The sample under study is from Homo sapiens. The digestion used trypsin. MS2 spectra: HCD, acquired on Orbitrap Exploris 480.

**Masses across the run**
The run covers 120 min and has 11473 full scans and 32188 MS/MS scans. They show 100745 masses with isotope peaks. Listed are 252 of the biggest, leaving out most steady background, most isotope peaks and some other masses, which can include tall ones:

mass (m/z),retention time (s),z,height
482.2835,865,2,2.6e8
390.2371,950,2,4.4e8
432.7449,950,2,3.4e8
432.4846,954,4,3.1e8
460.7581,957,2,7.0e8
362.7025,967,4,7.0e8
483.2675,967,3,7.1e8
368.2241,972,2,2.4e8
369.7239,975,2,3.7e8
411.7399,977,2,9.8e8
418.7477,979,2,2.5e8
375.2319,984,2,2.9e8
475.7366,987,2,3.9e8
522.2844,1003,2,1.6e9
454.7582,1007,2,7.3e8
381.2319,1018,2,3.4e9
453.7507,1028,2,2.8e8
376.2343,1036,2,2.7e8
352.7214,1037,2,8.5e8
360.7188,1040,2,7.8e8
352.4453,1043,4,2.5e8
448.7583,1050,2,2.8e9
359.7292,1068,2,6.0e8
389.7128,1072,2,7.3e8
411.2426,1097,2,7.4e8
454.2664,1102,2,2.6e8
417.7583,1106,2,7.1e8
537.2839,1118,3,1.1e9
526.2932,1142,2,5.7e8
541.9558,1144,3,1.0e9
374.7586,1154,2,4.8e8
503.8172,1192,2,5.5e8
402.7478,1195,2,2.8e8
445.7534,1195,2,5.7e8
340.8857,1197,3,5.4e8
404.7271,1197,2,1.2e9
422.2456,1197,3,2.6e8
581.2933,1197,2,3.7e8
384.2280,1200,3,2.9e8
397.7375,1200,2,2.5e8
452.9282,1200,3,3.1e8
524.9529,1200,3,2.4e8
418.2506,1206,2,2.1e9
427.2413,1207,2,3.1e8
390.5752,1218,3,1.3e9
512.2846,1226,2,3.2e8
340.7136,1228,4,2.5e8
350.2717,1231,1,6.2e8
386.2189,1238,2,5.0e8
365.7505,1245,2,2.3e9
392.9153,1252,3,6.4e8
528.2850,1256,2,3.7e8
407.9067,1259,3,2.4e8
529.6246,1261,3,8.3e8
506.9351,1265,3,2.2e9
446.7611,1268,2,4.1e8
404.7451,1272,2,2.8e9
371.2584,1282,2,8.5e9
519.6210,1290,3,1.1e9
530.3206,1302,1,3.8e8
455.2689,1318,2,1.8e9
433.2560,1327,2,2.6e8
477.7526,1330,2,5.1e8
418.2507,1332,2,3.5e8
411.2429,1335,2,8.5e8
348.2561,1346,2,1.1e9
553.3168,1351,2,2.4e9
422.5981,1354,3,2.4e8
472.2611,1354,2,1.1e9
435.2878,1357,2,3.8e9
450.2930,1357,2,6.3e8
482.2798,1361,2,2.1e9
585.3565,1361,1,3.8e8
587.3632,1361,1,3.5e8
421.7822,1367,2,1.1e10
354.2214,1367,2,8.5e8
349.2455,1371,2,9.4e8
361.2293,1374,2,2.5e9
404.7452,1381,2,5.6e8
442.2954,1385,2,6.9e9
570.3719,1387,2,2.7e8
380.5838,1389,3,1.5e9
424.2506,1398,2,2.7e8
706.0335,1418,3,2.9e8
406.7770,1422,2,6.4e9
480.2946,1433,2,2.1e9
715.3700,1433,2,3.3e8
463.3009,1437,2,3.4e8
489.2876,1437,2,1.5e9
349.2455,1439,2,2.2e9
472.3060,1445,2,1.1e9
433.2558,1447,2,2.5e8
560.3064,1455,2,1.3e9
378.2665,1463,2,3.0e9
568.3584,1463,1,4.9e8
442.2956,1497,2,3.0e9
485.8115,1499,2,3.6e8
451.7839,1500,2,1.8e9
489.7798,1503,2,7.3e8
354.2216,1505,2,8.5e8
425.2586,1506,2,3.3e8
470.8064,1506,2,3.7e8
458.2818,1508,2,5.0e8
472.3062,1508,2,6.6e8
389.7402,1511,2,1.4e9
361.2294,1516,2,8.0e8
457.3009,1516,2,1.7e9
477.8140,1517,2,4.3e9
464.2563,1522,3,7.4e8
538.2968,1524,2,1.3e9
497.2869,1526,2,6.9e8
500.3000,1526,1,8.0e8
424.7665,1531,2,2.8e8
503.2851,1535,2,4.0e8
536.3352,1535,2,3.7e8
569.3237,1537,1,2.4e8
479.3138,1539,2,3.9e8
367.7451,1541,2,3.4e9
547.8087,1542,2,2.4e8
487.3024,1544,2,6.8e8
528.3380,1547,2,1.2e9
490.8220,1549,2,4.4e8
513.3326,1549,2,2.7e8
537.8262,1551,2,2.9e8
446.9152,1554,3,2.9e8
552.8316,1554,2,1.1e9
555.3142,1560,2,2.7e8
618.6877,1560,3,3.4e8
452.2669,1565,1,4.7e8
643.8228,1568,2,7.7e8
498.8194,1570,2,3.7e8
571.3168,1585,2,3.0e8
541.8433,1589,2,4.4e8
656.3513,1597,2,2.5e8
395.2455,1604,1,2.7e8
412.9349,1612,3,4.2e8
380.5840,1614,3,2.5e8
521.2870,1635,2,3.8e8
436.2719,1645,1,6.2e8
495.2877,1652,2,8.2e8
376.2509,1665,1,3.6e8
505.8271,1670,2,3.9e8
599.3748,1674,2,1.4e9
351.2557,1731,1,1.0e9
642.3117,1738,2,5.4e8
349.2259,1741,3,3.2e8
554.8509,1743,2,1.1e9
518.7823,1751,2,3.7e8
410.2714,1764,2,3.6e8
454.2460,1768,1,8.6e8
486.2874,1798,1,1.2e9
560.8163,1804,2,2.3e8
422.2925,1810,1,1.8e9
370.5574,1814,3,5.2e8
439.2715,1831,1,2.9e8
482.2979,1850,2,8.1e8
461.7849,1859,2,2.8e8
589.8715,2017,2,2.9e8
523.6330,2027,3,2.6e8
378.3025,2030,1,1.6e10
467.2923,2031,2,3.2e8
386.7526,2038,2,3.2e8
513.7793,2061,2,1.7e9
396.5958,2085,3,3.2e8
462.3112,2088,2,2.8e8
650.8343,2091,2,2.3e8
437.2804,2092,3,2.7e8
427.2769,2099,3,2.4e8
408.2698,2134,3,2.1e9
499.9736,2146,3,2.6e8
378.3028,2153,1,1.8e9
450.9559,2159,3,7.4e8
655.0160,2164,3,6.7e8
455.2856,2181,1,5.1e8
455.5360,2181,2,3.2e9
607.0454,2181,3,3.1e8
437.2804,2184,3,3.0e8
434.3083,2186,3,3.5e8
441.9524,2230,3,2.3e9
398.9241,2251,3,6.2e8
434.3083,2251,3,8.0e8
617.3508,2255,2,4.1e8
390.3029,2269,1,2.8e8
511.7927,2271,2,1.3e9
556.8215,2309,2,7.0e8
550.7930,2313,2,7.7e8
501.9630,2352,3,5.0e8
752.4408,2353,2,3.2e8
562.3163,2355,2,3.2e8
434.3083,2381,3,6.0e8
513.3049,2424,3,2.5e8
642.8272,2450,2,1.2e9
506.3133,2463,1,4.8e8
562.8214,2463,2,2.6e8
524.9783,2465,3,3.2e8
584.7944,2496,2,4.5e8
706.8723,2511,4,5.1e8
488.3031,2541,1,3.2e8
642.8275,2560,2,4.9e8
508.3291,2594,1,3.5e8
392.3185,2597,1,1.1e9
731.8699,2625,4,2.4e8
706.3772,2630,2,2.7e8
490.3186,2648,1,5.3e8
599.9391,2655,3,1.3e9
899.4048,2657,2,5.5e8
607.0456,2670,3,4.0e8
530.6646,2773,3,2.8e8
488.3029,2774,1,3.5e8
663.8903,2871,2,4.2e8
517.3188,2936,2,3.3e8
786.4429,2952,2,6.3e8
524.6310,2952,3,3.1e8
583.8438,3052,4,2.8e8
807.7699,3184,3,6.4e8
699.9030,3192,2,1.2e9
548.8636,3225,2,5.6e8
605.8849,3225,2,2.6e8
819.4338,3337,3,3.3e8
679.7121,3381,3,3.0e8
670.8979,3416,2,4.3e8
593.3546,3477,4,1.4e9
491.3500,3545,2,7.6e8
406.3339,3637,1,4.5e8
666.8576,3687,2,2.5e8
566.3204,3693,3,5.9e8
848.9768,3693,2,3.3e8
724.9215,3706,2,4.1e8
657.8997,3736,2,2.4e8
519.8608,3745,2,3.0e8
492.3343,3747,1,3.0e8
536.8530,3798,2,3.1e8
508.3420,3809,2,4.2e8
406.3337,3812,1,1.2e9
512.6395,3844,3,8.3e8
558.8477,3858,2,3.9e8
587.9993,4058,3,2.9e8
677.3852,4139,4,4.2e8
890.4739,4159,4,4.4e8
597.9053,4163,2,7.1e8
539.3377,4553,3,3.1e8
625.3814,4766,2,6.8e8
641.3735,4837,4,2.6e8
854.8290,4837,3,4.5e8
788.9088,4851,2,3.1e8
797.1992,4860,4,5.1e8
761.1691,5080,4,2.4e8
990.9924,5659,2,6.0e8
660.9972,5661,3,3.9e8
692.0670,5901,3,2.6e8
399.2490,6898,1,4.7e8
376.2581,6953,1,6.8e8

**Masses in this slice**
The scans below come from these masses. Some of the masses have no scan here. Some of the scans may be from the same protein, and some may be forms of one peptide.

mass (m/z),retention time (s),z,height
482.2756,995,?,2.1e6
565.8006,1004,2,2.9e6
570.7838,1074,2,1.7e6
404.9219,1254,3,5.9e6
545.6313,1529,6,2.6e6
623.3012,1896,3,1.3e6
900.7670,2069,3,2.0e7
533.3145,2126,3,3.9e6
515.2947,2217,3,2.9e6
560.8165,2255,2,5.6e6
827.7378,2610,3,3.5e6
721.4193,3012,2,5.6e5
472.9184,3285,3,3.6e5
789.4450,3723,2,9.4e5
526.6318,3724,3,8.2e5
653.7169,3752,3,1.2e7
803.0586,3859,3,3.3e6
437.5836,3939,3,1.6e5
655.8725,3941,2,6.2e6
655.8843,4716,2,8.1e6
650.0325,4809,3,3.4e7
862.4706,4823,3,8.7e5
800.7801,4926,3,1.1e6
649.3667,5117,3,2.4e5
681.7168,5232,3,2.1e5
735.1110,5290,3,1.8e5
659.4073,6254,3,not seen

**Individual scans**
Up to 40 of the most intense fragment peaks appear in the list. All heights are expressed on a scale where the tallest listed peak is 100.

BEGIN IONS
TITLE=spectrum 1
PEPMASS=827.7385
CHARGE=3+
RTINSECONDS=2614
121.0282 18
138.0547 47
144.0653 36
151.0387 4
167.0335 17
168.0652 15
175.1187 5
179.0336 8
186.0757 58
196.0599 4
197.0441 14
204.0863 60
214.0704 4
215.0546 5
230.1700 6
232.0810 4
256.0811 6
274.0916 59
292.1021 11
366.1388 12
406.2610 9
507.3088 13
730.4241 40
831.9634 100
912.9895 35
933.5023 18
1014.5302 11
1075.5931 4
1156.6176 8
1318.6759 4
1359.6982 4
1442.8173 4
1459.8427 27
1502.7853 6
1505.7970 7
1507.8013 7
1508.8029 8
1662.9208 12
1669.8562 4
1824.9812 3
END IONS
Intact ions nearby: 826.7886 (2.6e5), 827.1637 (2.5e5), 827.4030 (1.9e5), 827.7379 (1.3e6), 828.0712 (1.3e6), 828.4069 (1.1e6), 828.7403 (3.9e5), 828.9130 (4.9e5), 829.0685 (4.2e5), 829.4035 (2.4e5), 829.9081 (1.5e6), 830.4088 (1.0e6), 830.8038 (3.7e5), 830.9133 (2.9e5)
Likeliest peptide: [TMTpro]-TTPPTTATPIR and O-linked sugar of composition HexNAc2Hex2NeuAc1 (+1021.360 Da), position not fixed by the fragments, probability 90%
From: Fibronectin (FN1, P02751)
Fragment annotation:
y1: 175.1187
b1: 406.2610
b2: 507.3088
b8: 1075.5931
HexNAc fragment: 138.0547
HexNAc fragment: 144.0653
HexNAc-2H2O: 168.0652
HexNAc-H2O: 186.0757
HexNAc: 204.0863
NeuAc-H2O: 274.0916
NeuAc: 292.1021
HexHexNAc: 366.1388
Y0++: 730.4241
Y1++: 831.9634
Y0: 1459.8427
Y1: 1662.9208

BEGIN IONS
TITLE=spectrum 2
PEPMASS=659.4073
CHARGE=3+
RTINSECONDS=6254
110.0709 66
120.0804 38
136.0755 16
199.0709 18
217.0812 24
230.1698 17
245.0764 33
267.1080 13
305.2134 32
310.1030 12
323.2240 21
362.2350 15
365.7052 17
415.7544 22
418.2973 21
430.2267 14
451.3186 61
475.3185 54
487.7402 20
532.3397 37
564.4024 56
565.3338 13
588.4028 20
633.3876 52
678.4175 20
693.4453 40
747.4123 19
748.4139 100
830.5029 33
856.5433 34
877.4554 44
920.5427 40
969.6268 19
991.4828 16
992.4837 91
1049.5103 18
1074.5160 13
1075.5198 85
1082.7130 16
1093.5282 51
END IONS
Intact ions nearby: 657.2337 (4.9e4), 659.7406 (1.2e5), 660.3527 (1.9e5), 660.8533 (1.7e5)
Likeliest peptide: [TMTpro]-M[Oxidation]LLLEILHEIK[TMTpro], probability 98%
From: ERO1-like protein alpha (ERO1A, Q96HE7)
Fragment annotation:
y1: 451.3186
y2: 564.4024
y3: 693.4453
y4: 830.5029
y4++: 415.7544
b2: 565.3338
b3: 678.4175
b5: 920.5427
b5-CH4SO: 856.5433
b6-CH4SO: 969.6268
b7-CH4SO: 1082.7130
b8-H2O++: 633.3876
H immonium: 110.0709
cleaved tag: 305.2134

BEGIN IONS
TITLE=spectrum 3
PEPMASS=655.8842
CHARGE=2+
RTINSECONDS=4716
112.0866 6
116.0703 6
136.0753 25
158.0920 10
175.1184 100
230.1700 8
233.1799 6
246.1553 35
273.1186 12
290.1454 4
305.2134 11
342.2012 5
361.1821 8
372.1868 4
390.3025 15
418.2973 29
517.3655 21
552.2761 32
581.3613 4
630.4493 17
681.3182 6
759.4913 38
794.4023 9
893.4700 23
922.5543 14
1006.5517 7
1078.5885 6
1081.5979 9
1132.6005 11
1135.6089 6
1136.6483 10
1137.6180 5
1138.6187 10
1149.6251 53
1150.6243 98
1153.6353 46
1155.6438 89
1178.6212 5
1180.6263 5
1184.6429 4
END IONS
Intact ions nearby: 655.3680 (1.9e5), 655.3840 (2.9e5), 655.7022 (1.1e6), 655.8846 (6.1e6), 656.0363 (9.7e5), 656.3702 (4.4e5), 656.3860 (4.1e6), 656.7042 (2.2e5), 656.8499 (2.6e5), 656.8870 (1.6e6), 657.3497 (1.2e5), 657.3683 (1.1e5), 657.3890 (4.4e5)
Likeliest peptide: [TMTpro]-IVIEYVDR, probability 99%
From: Complement factor I (CFI, P05156)
Fragment annotation:
y1: 175.1184
y2: 290.1454
y4: 552.2761
y5: 681.3182
y6: 794.4023
y7: 893.4700
b1: 418.2973
b2: 517.3655
b3: 630.4493
b4: 759.4913
b5: 922.5543
b7: 1136.6483
y1-NH3: 158.0920
y2-NH3: 273.1186
y3-NH3: 372.1868
a1: 390.3025
internal VIE: 342.2012
R-NH3 immonium: 112.0866
Y immonium: 136.0753
cleaved tag: 305.2134

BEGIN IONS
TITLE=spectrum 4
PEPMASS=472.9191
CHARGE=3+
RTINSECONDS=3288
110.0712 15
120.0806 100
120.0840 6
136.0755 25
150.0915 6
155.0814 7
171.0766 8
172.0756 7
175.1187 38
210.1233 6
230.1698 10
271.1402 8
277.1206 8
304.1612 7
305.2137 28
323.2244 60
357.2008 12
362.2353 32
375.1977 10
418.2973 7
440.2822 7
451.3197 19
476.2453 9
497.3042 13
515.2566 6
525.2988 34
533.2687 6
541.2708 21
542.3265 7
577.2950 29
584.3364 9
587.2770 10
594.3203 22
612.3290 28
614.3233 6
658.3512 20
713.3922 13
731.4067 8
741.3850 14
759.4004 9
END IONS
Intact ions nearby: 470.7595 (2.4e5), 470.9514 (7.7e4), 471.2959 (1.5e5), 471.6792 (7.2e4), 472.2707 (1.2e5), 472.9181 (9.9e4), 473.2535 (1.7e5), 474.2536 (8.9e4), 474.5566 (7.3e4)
Likeliest peptide: no peptide assigned

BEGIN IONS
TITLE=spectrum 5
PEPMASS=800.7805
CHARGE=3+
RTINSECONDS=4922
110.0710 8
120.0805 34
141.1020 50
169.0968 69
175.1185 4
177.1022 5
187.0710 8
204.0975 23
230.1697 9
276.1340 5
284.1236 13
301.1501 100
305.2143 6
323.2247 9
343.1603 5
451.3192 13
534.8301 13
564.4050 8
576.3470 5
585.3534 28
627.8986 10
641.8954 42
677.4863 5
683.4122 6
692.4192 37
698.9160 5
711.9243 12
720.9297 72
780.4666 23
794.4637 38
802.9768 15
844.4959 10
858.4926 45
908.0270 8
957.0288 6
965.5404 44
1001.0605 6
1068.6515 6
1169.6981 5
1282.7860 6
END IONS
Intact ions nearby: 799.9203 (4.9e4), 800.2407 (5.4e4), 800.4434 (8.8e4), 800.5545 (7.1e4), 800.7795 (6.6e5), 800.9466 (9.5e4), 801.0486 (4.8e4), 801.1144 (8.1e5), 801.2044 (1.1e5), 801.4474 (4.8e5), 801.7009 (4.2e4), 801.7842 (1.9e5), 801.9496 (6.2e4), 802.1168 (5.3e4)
Likeliest peptide: [TMTpro]-TK[TMTpro]TETITGFQVDAVPAN, probability 99%
From: Fibronectin (FN1, P02751)
Fragment annotation:
y2: 204.0975
y3: 301.1501
b4: 1068.6515
b4++: 534.8301
b5: 1169.6981
b5++: 585.3534
b6: 1282.7860
b6++: 641.8954
b7++: 692.4192
b8++: 720.9297
b9++: 794.4637
b10++: 858.4926
b11++: 908.0270
b12++: 965.5404
b13++: 1001.0605
y2-NH3: 187.0710
y3-NH3: 284.1236
b5-H2O++: 576.3470
b7-H2O++: 683.4122
b8-H2O++: 711.9243
b12-NH3++: 957.0288
internal PA-CO: 141.1020
internal PA: 169.0968
internal FQ: 276.1340
internal QVD: 343.1603
F immonium: 120.0805
cleaved tag: 305.2143

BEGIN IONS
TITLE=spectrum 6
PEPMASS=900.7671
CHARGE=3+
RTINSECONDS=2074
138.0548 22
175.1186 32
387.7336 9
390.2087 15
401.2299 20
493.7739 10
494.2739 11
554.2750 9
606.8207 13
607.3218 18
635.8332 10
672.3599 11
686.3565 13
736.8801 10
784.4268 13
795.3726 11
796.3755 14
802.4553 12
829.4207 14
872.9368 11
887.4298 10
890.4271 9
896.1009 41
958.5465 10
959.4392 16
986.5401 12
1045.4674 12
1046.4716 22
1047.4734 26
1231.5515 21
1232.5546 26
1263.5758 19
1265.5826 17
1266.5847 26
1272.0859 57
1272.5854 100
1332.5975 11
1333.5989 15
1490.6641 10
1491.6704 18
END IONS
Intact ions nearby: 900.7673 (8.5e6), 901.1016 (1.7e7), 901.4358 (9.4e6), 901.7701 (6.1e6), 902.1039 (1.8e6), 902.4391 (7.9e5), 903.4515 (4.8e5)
Likeliest peptide: [TMTpro]-RPGGEPSPEGTTGQSYNQYSQR, probability 60%
From: Fibronectin (FN1, P02751), if the peptide is right
Fragment annotation:
y1: 175.1186
y3: 390.2087
y6: 795.3726
y8: 1045.4674
b5++: 401.2299
b5-NH3: 784.4268

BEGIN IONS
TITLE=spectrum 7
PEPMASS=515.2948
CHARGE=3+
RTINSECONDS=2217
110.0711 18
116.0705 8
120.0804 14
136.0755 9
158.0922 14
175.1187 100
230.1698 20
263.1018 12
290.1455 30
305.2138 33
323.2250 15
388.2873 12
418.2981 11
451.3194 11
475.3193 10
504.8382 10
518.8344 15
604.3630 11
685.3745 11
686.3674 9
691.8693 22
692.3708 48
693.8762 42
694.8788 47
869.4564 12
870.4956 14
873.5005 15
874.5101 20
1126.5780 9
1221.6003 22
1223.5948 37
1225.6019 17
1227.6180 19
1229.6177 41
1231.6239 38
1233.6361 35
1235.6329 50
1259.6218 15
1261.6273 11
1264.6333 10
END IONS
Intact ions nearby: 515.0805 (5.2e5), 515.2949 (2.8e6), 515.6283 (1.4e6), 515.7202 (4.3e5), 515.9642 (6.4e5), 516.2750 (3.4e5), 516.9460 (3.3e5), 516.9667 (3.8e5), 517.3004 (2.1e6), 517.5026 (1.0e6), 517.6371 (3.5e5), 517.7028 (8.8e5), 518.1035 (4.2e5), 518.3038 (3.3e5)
Likeliest peptide: [TMTpro]-IGEK[TMTpro]W[Dioxidation]DR, probability 90%
From: Fibronectin (FN1, P02751)
Fragment annotation:
y1: 175.1187
y2: 290.1455
y6: 1126.5780
b1: 418.2981
b2: 475.3193
b3: 604.3630
b4++: 518.8344
y1-NH3: 158.0922
cleaved tag: 305.2138

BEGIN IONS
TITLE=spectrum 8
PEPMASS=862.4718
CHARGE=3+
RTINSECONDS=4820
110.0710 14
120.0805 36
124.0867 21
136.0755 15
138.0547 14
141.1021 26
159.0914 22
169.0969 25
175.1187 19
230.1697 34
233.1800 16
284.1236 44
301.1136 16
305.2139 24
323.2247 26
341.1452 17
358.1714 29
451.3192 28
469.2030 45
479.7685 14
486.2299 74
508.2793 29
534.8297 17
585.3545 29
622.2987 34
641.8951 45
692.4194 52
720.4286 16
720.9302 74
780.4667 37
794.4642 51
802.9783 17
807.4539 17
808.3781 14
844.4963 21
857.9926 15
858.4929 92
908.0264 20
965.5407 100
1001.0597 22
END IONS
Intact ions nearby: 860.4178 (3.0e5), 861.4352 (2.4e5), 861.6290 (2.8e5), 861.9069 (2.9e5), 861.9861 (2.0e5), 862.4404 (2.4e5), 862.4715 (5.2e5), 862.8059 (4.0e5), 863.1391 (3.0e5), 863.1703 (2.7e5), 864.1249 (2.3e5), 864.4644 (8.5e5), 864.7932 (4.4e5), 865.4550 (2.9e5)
Compared with scan 5, the neutral mass is about 185.07 Da heavier. Shared peaks include that scan's b6++, b7++, b8++, b9++, b10++, b11++, b12++ and b13++. Moved by the same mass: that scan's y3 to 486.2299 (y5 here).
Likeliest peptide: [TMTpro]-TK[TMTpro]TETITGFQVDAVPANGQ, probability 99%
From: Fibronectin (FN1, P02751)
Fragment annotation:
y5: 486.2299
b4++: 534.8297
b5++: 585.3545
b6++: 641.8951
b7++: 692.4194
b8++: 720.9302
b9++: 794.4642
b10++: 858.4929
b11++: 908.0264
b12++: 965.5407
b13++: 1001.0597
y3-NH3: 301.1136
y5-NH3: 469.2030
internal PA-CO: 141.1021
internal PA: 169.0969
F immonium: 120.0805
cleaved tag: 305.2139

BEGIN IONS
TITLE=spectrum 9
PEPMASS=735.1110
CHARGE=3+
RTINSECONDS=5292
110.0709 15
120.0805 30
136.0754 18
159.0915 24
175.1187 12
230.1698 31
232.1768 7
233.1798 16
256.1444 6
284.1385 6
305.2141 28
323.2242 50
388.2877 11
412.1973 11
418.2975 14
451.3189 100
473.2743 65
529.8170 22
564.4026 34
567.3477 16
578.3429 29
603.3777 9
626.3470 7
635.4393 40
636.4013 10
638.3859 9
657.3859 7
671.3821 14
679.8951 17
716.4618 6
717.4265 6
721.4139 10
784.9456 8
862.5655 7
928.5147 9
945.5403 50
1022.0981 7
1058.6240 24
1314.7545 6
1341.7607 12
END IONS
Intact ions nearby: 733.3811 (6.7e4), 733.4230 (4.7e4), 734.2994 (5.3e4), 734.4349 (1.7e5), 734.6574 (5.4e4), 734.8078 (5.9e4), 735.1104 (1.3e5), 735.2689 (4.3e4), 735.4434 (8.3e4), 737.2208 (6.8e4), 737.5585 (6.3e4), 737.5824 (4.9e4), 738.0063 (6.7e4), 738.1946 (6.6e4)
Likeliest peptide: [TMTpro]-RAQLGDLPWQVAIK[TMTpro], probability 99%
From: Complement factor I (CFI, P05156)
Fragment annotation:
y1: 451.3189
y2: 564.4026
y3: 635.4393
y5: 862.5655
b6: 945.5403
b6++: 473.2743
b7: 1058.6240
b7++: 529.8170
b8++: 578.3429
b9: 1341.7607
b9++: 671.3821
b11++: 784.9456
b6-NH3: 928.5147
internal PW-CO: 256.1444
internal PW: 284.1385
internal PWQ: 412.1973
W immonium: 159.0915
cleaved tag: 305.2141

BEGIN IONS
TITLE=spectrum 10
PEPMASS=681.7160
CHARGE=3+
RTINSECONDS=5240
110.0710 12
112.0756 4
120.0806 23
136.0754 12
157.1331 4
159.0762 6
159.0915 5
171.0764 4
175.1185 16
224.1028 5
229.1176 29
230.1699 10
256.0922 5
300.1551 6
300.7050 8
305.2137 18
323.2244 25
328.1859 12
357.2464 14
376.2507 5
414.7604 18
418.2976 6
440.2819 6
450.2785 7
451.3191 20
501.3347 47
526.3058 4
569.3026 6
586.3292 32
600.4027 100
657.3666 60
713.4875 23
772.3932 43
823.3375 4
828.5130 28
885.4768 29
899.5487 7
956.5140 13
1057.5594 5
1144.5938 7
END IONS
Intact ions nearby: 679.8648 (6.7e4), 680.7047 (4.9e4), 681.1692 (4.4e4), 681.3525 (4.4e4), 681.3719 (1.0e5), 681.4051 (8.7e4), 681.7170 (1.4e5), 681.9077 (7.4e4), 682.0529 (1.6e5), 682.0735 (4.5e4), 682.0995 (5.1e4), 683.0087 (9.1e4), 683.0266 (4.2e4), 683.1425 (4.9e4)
Likeliest peptide: [TMTpro]-PVVIDASTAIDAPSNLR, probability 99%
From: Fibronectin (FN1, P02751)
Fragment annotation:
y1: 175.1185
y5: 586.3292
y6: 657.3666
y7: 772.3932
y8: 885.4768
y9: 956.5140
y10: 1057.5594
y11: 1144.5938
b2: 501.3347
b3: 600.4027
b4: 713.4875
b5: 828.5130
b6: 899.5487
y5-NH3: 569.3026
internal AS: 159.0762
internal ID: 229.1176
internal IDA: 300.1551
internal VID: 328.1859
cleaved tag: 305.2137

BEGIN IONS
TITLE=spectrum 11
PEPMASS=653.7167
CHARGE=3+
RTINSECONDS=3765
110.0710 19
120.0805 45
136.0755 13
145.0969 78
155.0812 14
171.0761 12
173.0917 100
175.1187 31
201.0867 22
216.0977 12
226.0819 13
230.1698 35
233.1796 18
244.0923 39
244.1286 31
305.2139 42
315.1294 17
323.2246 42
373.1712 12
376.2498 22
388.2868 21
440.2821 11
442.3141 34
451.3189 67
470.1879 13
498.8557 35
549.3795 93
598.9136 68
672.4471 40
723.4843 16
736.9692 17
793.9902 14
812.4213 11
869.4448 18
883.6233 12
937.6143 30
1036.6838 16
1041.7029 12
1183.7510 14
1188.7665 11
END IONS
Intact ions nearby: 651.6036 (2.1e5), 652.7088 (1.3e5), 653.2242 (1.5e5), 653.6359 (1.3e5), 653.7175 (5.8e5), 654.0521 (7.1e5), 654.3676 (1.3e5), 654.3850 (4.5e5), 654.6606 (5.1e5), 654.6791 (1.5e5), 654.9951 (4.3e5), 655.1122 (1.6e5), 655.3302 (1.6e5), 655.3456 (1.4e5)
Likeliest peptide: TAAENEFVTLK[TMTpro]K[TMTpro], probability 99%
From: Keratin, type II cytoskeletal 6A (KRT6A, P02538) (or a close relative), a common contaminant
Fragment annotation:
y1: 451.3189
y2: 883.6233
y2++: 442.3141
y3++: 498.8557
y4++: 549.3795
y5++: 598.9136
y6++: 672.4471
y7++: 736.9692
y8++: 793.9902
b2: 173.0917
b3: 244.1286
b4: 373.1712
b2-H2O: 155.0812
b5-NH3: 470.1879
a2: 145.0969
internal AE: 201.0867
internal EN-CO: 216.0977
internal EN-H2O: 226.0819
internal EN: 244.0923
internal AEN: 315.1294
F immonium: 120.0805
cleaved tag: 305.2139

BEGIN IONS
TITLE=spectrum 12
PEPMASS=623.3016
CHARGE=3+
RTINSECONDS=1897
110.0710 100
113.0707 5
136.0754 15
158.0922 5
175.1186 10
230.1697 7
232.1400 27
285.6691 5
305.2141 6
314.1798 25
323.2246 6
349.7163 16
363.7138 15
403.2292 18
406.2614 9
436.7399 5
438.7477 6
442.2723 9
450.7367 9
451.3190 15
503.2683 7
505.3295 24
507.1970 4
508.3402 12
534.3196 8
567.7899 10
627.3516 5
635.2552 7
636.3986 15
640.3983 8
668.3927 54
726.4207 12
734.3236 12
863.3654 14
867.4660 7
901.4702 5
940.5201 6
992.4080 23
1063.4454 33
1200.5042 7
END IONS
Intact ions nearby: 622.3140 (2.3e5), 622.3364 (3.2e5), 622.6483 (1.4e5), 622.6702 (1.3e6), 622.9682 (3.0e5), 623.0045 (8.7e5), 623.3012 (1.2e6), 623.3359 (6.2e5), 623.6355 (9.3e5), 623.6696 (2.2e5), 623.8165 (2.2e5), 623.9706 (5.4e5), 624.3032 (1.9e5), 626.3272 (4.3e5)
Likeliest peptide: [TMTpro]-TVYHAEEVQC[Carbamidomethyl]DGR, probability 99%
From: Cysteine and glycine-rich protein 2 (CSRP2, Q16527)
Fragment annotation:
y1: 175.1186
y2: 232.1400
y4: 507.1970
y5: 635.2552
y6: 734.3236
y7: 863.3654
y8: 992.4080
y9: 1063.4454
y10: 1200.5042
b1: 406.2614
b2: 505.3295
b3: 668.3927
b4++: 403.2292
b5++: 438.7477
b6++: 503.2683
b7++: 567.7899
y1-NH3: 158.0922
a3: 640.3983
H immonium: 110.0710
Y immonium: 136.0754
cleaved tag: 305.2141

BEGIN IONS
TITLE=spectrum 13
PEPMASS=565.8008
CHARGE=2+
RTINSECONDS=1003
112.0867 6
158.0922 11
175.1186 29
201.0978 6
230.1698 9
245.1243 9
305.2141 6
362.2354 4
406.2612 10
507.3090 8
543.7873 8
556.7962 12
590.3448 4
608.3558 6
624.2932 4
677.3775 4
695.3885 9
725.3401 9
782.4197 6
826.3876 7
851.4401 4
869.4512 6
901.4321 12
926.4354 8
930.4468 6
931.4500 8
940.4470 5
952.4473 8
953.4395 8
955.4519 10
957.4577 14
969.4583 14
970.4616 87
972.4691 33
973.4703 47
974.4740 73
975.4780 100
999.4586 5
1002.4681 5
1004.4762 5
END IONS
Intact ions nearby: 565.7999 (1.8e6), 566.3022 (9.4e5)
Likeliest peptide: [TMTpro]-TTTSSSSR, probability 99%
From: Keratin, type II cytoskeletal 6A (KRT6A, P02538) (or a close relative), a common contaminant
Fragment annotation:
y1: 175.1186
y6: 624.2932
y7: 725.3401
b1: 406.2612
b2: 507.3090
b3: 608.3558
b4: 695.3885
b5: 782.4197
b6: 869.4512
y1-NH3: 158.0922
y2-NH3: 245.1243
b3-H2O: 590.3448
b4-H2O: 677.3775
b6-H2O: 851.4401
prec-H2O++: 556.7962
R-NH3 immonium: 112.0867
cleaved tag: 305.2141

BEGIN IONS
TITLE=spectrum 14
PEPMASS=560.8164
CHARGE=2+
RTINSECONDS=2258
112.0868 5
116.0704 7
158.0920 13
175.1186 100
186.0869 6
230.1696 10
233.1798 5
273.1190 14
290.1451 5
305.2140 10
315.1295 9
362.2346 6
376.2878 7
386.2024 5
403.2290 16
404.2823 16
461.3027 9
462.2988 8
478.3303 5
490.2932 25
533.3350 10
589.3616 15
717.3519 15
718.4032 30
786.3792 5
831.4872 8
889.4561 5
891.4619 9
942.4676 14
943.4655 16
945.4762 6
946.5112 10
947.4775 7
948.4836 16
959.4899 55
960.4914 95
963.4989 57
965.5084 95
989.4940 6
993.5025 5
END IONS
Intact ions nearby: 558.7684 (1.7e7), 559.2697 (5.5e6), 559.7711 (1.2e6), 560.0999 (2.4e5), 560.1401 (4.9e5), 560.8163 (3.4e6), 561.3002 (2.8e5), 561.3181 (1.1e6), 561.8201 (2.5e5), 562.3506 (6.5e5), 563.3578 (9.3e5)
Likeliest peptide: [TMTpro]-VGQELDR, probability 99%
From: N-acylglucosamine 2-epimerase (RENBP, P51606)
Fragment annotation:
y1: 175.1186
y2: 290.1451
y3: 403.2290
y6: 717.3519
b1: 404.2823
b2: 461.3027
b3: 589.3616
b4: 718.4032
b5: 831.4872
b6: 946.5112
y1-NH3: 158.0920
y2-NH3: 273.1190
y3-NH3: 386.2024
a1: 376.2878
internal GQE: 315.1295
R-NH3 immonium: 112.0868
cleaved tag: 305.2140

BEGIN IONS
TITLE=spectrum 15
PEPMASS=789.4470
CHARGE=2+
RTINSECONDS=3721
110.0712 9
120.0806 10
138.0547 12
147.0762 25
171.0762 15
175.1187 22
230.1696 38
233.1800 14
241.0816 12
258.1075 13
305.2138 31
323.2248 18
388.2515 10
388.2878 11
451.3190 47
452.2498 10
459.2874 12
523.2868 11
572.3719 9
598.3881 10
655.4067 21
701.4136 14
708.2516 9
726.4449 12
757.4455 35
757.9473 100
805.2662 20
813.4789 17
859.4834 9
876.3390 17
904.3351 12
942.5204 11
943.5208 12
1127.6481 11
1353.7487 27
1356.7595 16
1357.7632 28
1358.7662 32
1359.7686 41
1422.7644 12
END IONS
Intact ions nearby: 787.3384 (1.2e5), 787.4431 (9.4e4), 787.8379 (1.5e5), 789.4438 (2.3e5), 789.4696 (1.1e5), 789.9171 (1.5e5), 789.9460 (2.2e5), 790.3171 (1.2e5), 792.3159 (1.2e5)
Likeliest peptide: [TMTpro]-M[Oxidation]AIESAGFK[TMTpro], probability 99%
From: Calpain-1 catalytic subunit (CAPN1, P07384)
Fragment annotation:
y1: 451.3190
y2: 598.3881
y3: 655.4067
y4: 726.4449
y5: 813.4789
y6: 942.5204
b1: 452.2498
b2: 523.2868
b2-CH4SO: 459.2874
b3-CH4SO: 572.3719
b4-CH4SO: 701.4136
b6-CH4SO: 859.4834
prec-CH4SO++: 757.4455
F immonium: 120.0806
cleaved tag: 305.2138
y6 isotope: 943.5208

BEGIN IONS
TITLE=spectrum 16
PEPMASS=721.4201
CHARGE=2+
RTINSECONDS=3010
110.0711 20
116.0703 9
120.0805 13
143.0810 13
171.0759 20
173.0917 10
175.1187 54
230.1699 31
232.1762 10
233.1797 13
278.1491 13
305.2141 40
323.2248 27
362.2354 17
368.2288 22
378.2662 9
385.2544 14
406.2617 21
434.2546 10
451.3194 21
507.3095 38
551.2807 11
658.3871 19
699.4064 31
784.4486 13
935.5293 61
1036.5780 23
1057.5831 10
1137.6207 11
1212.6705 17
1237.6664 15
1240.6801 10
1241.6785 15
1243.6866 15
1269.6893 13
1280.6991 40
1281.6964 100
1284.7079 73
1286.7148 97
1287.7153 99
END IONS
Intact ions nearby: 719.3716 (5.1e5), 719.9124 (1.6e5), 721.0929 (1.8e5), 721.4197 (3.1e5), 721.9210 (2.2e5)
Likeliest peptide: [TMTpro]-TTPPT[Dehydrated]TATPIR, probability 80%
From: Fibronectin (FN1, P02751), if the peptide is right
Fragment annotation:
y1: 175.1187
y3: 385.2544
y6: 658.3871
y9: 935.5293
y10: 1036.5780
b1: 406.2617
b2: 507.3095
b5: 784.4486
b8: 1057.5831
y3-NH3: 368.2288
a1: 378.2662
internal PPT[Dehydrated]: 278.1491
internal PPT[Dehydrated]TAT: 551.2807
cleaved tag: 305.2141

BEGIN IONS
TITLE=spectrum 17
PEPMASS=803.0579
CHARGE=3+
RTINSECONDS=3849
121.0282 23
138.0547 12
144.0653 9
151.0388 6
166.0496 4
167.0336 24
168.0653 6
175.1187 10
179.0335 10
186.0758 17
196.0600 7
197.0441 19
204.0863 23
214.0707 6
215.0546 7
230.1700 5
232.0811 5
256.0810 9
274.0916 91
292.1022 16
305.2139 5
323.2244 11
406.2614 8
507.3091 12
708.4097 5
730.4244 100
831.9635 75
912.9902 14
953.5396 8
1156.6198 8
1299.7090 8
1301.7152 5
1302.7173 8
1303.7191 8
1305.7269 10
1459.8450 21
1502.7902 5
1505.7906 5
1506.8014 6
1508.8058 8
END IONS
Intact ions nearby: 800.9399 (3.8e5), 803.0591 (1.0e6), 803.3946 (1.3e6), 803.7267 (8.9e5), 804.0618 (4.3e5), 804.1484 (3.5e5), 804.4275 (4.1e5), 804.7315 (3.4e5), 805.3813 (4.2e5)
Likeliest peptide: unidentified

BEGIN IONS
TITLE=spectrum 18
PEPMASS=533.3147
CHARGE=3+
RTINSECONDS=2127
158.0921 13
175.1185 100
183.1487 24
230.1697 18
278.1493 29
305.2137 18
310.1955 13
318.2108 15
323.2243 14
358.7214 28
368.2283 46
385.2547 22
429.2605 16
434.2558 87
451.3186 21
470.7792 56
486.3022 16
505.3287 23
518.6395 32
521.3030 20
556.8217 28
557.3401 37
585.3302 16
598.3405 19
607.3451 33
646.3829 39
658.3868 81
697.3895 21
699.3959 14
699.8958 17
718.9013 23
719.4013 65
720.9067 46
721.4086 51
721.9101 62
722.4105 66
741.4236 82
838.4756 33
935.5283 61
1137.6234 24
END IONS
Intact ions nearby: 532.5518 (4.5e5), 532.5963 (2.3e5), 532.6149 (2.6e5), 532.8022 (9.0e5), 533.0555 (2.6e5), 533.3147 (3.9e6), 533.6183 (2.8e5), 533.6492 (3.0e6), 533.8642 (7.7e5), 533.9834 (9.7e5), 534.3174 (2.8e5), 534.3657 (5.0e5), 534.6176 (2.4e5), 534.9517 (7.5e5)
Likeliest peptide: [TMTpro]-RTTPPT[Dehydrated]TATPIR, probability 90%
From: Fibronectin (FN1, P02751)
Fragment annotation:
y1: 175.1185
y3: 385.2547
y4: 486.3022
y5: 557.3401
y6: 658.3868
y7: 741.4236
y8: 838.4756
y9: 935.5283
y11: 1137.6234
b5++: 429.2605
b6++: 470.7792
b7++: 521.3030
b8++: 556.8217
b9++: 607.3451
y1-NH3: 158.0921
y3-NH3: 368.2283
b3-NH3: 646.3829
b9-H2O++: 598.3405
internal PPT[Dehydrated]: 278.1493
cleaved tag: 305.2137

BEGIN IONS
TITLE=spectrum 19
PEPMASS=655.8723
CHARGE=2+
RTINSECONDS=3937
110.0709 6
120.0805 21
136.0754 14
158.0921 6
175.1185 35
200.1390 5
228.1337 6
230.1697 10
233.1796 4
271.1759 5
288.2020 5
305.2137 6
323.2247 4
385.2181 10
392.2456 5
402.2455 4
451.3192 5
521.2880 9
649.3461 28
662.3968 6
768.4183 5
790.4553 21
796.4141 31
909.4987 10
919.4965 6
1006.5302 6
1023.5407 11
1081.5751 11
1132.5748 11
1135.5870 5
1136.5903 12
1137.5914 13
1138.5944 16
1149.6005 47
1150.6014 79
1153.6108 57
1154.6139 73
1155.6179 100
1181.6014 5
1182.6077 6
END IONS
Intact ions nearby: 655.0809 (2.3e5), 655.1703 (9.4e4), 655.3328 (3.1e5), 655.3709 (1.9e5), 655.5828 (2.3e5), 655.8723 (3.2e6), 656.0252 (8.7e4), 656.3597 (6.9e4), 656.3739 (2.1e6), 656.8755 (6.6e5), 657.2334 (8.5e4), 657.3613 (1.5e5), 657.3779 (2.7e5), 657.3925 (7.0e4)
Likeliest peptide: [TMTpro]-SEQFINLR, probability 99%
From: Calpain-1 catalytic subunit (CAPN1, P07384)
Fragment annotation:
y1: 175.1185
y2: 288.2020
y3: 402.2455
y5: 662.3968
y6: 790.4553
y7: 919.4965
b1: 392.2456
b2: 521.2880
b3: 649.3461
b4: 796.4141
b5: 909.4987
b6: 1023.5407
y1-NH3: 158.0921
y2-NH3: 271.1759
y3-NH3: 385.2181
a4: 768.4183
F immonium: 120.0805
cleaved tag: 305.2137

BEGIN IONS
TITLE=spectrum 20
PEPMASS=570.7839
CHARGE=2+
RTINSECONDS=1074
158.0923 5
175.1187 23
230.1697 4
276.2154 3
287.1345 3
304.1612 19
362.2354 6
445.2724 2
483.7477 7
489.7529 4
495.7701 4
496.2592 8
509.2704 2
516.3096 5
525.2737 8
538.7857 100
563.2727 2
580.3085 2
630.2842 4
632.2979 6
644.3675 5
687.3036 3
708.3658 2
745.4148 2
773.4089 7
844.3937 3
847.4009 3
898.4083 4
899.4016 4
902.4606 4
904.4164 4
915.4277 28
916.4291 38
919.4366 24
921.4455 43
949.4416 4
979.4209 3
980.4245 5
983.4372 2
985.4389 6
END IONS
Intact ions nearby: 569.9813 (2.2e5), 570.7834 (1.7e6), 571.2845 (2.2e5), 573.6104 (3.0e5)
Likeliest peptide: [TMTpro]-GM[Oxidation]AQEER, probability 99%
From: ATP-dependent RNA helicase DDX39A (DDX39A, O00148)
Fragment annotation:
y1: 175.1187
y2: 304.1612
y5: 632.2979
b1: 362.2354
b2: 509.2704
b3: 580.3085
b4: 708.3658
y1-NH3: 158.0923
y2-NH3: 287.1345
b2-CH4SO: 445.2724
b3-CH4SO: 516.3096
b4-CH4SO: 644.3675
b5-CH4SO: 773.4089
prec-CH4SO++: 538.7857

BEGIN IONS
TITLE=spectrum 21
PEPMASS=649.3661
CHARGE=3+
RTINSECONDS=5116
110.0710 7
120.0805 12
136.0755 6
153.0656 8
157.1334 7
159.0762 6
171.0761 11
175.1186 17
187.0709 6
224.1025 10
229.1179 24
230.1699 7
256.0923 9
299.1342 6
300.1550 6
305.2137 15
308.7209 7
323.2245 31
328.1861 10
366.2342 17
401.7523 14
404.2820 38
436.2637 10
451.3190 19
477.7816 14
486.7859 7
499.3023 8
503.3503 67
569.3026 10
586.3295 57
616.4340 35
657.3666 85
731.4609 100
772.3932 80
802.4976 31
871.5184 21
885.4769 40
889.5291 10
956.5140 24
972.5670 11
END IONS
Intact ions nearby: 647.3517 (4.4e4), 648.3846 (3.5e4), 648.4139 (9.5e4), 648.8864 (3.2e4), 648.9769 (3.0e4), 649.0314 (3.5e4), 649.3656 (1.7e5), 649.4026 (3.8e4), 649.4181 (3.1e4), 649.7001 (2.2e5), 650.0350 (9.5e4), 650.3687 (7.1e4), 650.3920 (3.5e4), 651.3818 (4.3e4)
Compared with scan 10, this peptide measures about 97.05 Da lighter. Recurring here: scan 10's y1, y5, y6, y7, y8 and y9. Shifted by that mass: scan 10's b2 to 404.2820 (b1 here), b3 to 503.3503 (b2 here), b4 to 616.4340 (b3 here), b5 to 731.4609 (b4 here), b6 to 802.4976 (b5 here).
Likeliest peptide: [TMTpro]-VVIDASTAIDAPSNLR, probability 99%
From: Fibronectin (FN1, P02751)
Fragment annotation:
y1: 175.1186
y5: 586.3295
y6: 657.3666
y7: 772.3932
y8: 885.4769
y9: 956.5140
b1: 404.2820
b2: 503.3503
b3: 616.4340
b4: 731.4609
b5: 802.4976
b6: 889.5291
y5-NH3: 569.3026
b6-H2O: 871.5184
b7-H2O: 972.5670
internal AS: 159.0762
internal DA: 187.0709
internal ID: 229.1179
internal PSN: 299.1342
internal IDA: 300.1550
internal VID: 328.1861
cleaved tag: 305.2137

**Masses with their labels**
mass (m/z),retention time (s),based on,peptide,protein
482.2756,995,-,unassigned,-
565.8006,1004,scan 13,[TMTpro]-TTTSSSSR,"KRT6A (or a close relative), a contaminant"
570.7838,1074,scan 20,[TMTpro]-GM[Oxidation]AQEER,DDX39A
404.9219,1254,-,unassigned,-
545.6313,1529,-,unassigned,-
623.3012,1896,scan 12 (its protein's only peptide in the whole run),[TMTpro]-TVYHAEEVQC[Carbamidomethyl]DGR,CSRP2 (rests on one peptide)
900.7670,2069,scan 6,[TMTpro]-RPGGEPSPEGTTGQSYNQYSQR (uncertain),"FN1, if the peptide is right"
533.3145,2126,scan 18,[TMTpro]-RTTPPT[Dehydrated]TATPIR,FN1
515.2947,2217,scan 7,[TMTpro]-IGEK[TMTpro]W[Dioxidation]DR,FN1
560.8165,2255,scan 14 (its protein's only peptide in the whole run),[TMTpro]-VGQELDR,RENBP (rests on one peptide)
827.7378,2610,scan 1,"[TMTpro]-TTPPTTATPIR and O-linked sugar of composition HexNAc2Hex2NeuAc1 (+1021.360 Da), position not fixed by the fragments",FN1
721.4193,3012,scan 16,[TMTpro]-TTPPT[Dehydrated]TATPIR (uncertain),"FN1, if the peptide is right"
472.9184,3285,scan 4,unassigned,-
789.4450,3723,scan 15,[TMTpro]-M[Oxidation]AIESAGFK[TMTpro],CAPN1
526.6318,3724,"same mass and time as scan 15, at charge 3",[TMTpro]-M[Oxidation]AIESAGFK[TMTpro],CAPN1
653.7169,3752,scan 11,TAAENEFVTLK[TMTpro]K[TMTpro],"KRT6A (or a close relative), a contaminant"
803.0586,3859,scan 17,unassigned,-
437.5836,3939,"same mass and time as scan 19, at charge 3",[TMTpro]-SEQFINLR,CAPN1
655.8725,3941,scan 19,[TMTpro]-SEQFINLR,CAPN1
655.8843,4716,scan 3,[TMTpro]-IVIEYVDR,CFI
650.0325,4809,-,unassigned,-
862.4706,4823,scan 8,[TMTpro]-TK[TMTpro]TETITGFQVDAVPANGQ,FN1
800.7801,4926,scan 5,[TMTpro]-TK[TMTpro]TETITGFQVDAVPAN,FN1
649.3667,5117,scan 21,[TMTpro]-VVIDASTAIDAPSNLR,FN1
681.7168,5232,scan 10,[TMTpro]-PVVIDASTAIDAPSNLR,FN1
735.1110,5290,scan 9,[TMTpro]-RAQLGDLPWQVAIK[TMTpro],CFI
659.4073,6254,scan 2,[TMTpro]-M[Oxidation]LLLEILHEIK[TMTpro],ERO1A

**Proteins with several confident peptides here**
- Scans 1, 5, 7, 8, 10, 18 and 21: 7 peptides of Fibronectin (FN1, P02751). These scans cover residues 1927-1945, 1985-2001, 2150-2161 and 2351-2357 of its 2477 residues. Scans 6 and 16 may belong here too.
- Scans 3 and 9: 2 peptides of Complement factor I (CFI, P05156). These scans cover residues 345-358 and 407-414 of its 583 residues.
- Scans 11 and 13: 2 peptides of Keratin, type II cytoskeletal 6A (KRT6A, P02538), a common contaminant. These scans cover residues 261-272 and 552-559 of its 564 residues. Each could also come from a close relative.
- Scans 15 and 19: 2 peptides of Calpain-1 catalytic subunit (CAPN1, P07384). These scans cover residues 474-481 and 642-650 of its 714 residues.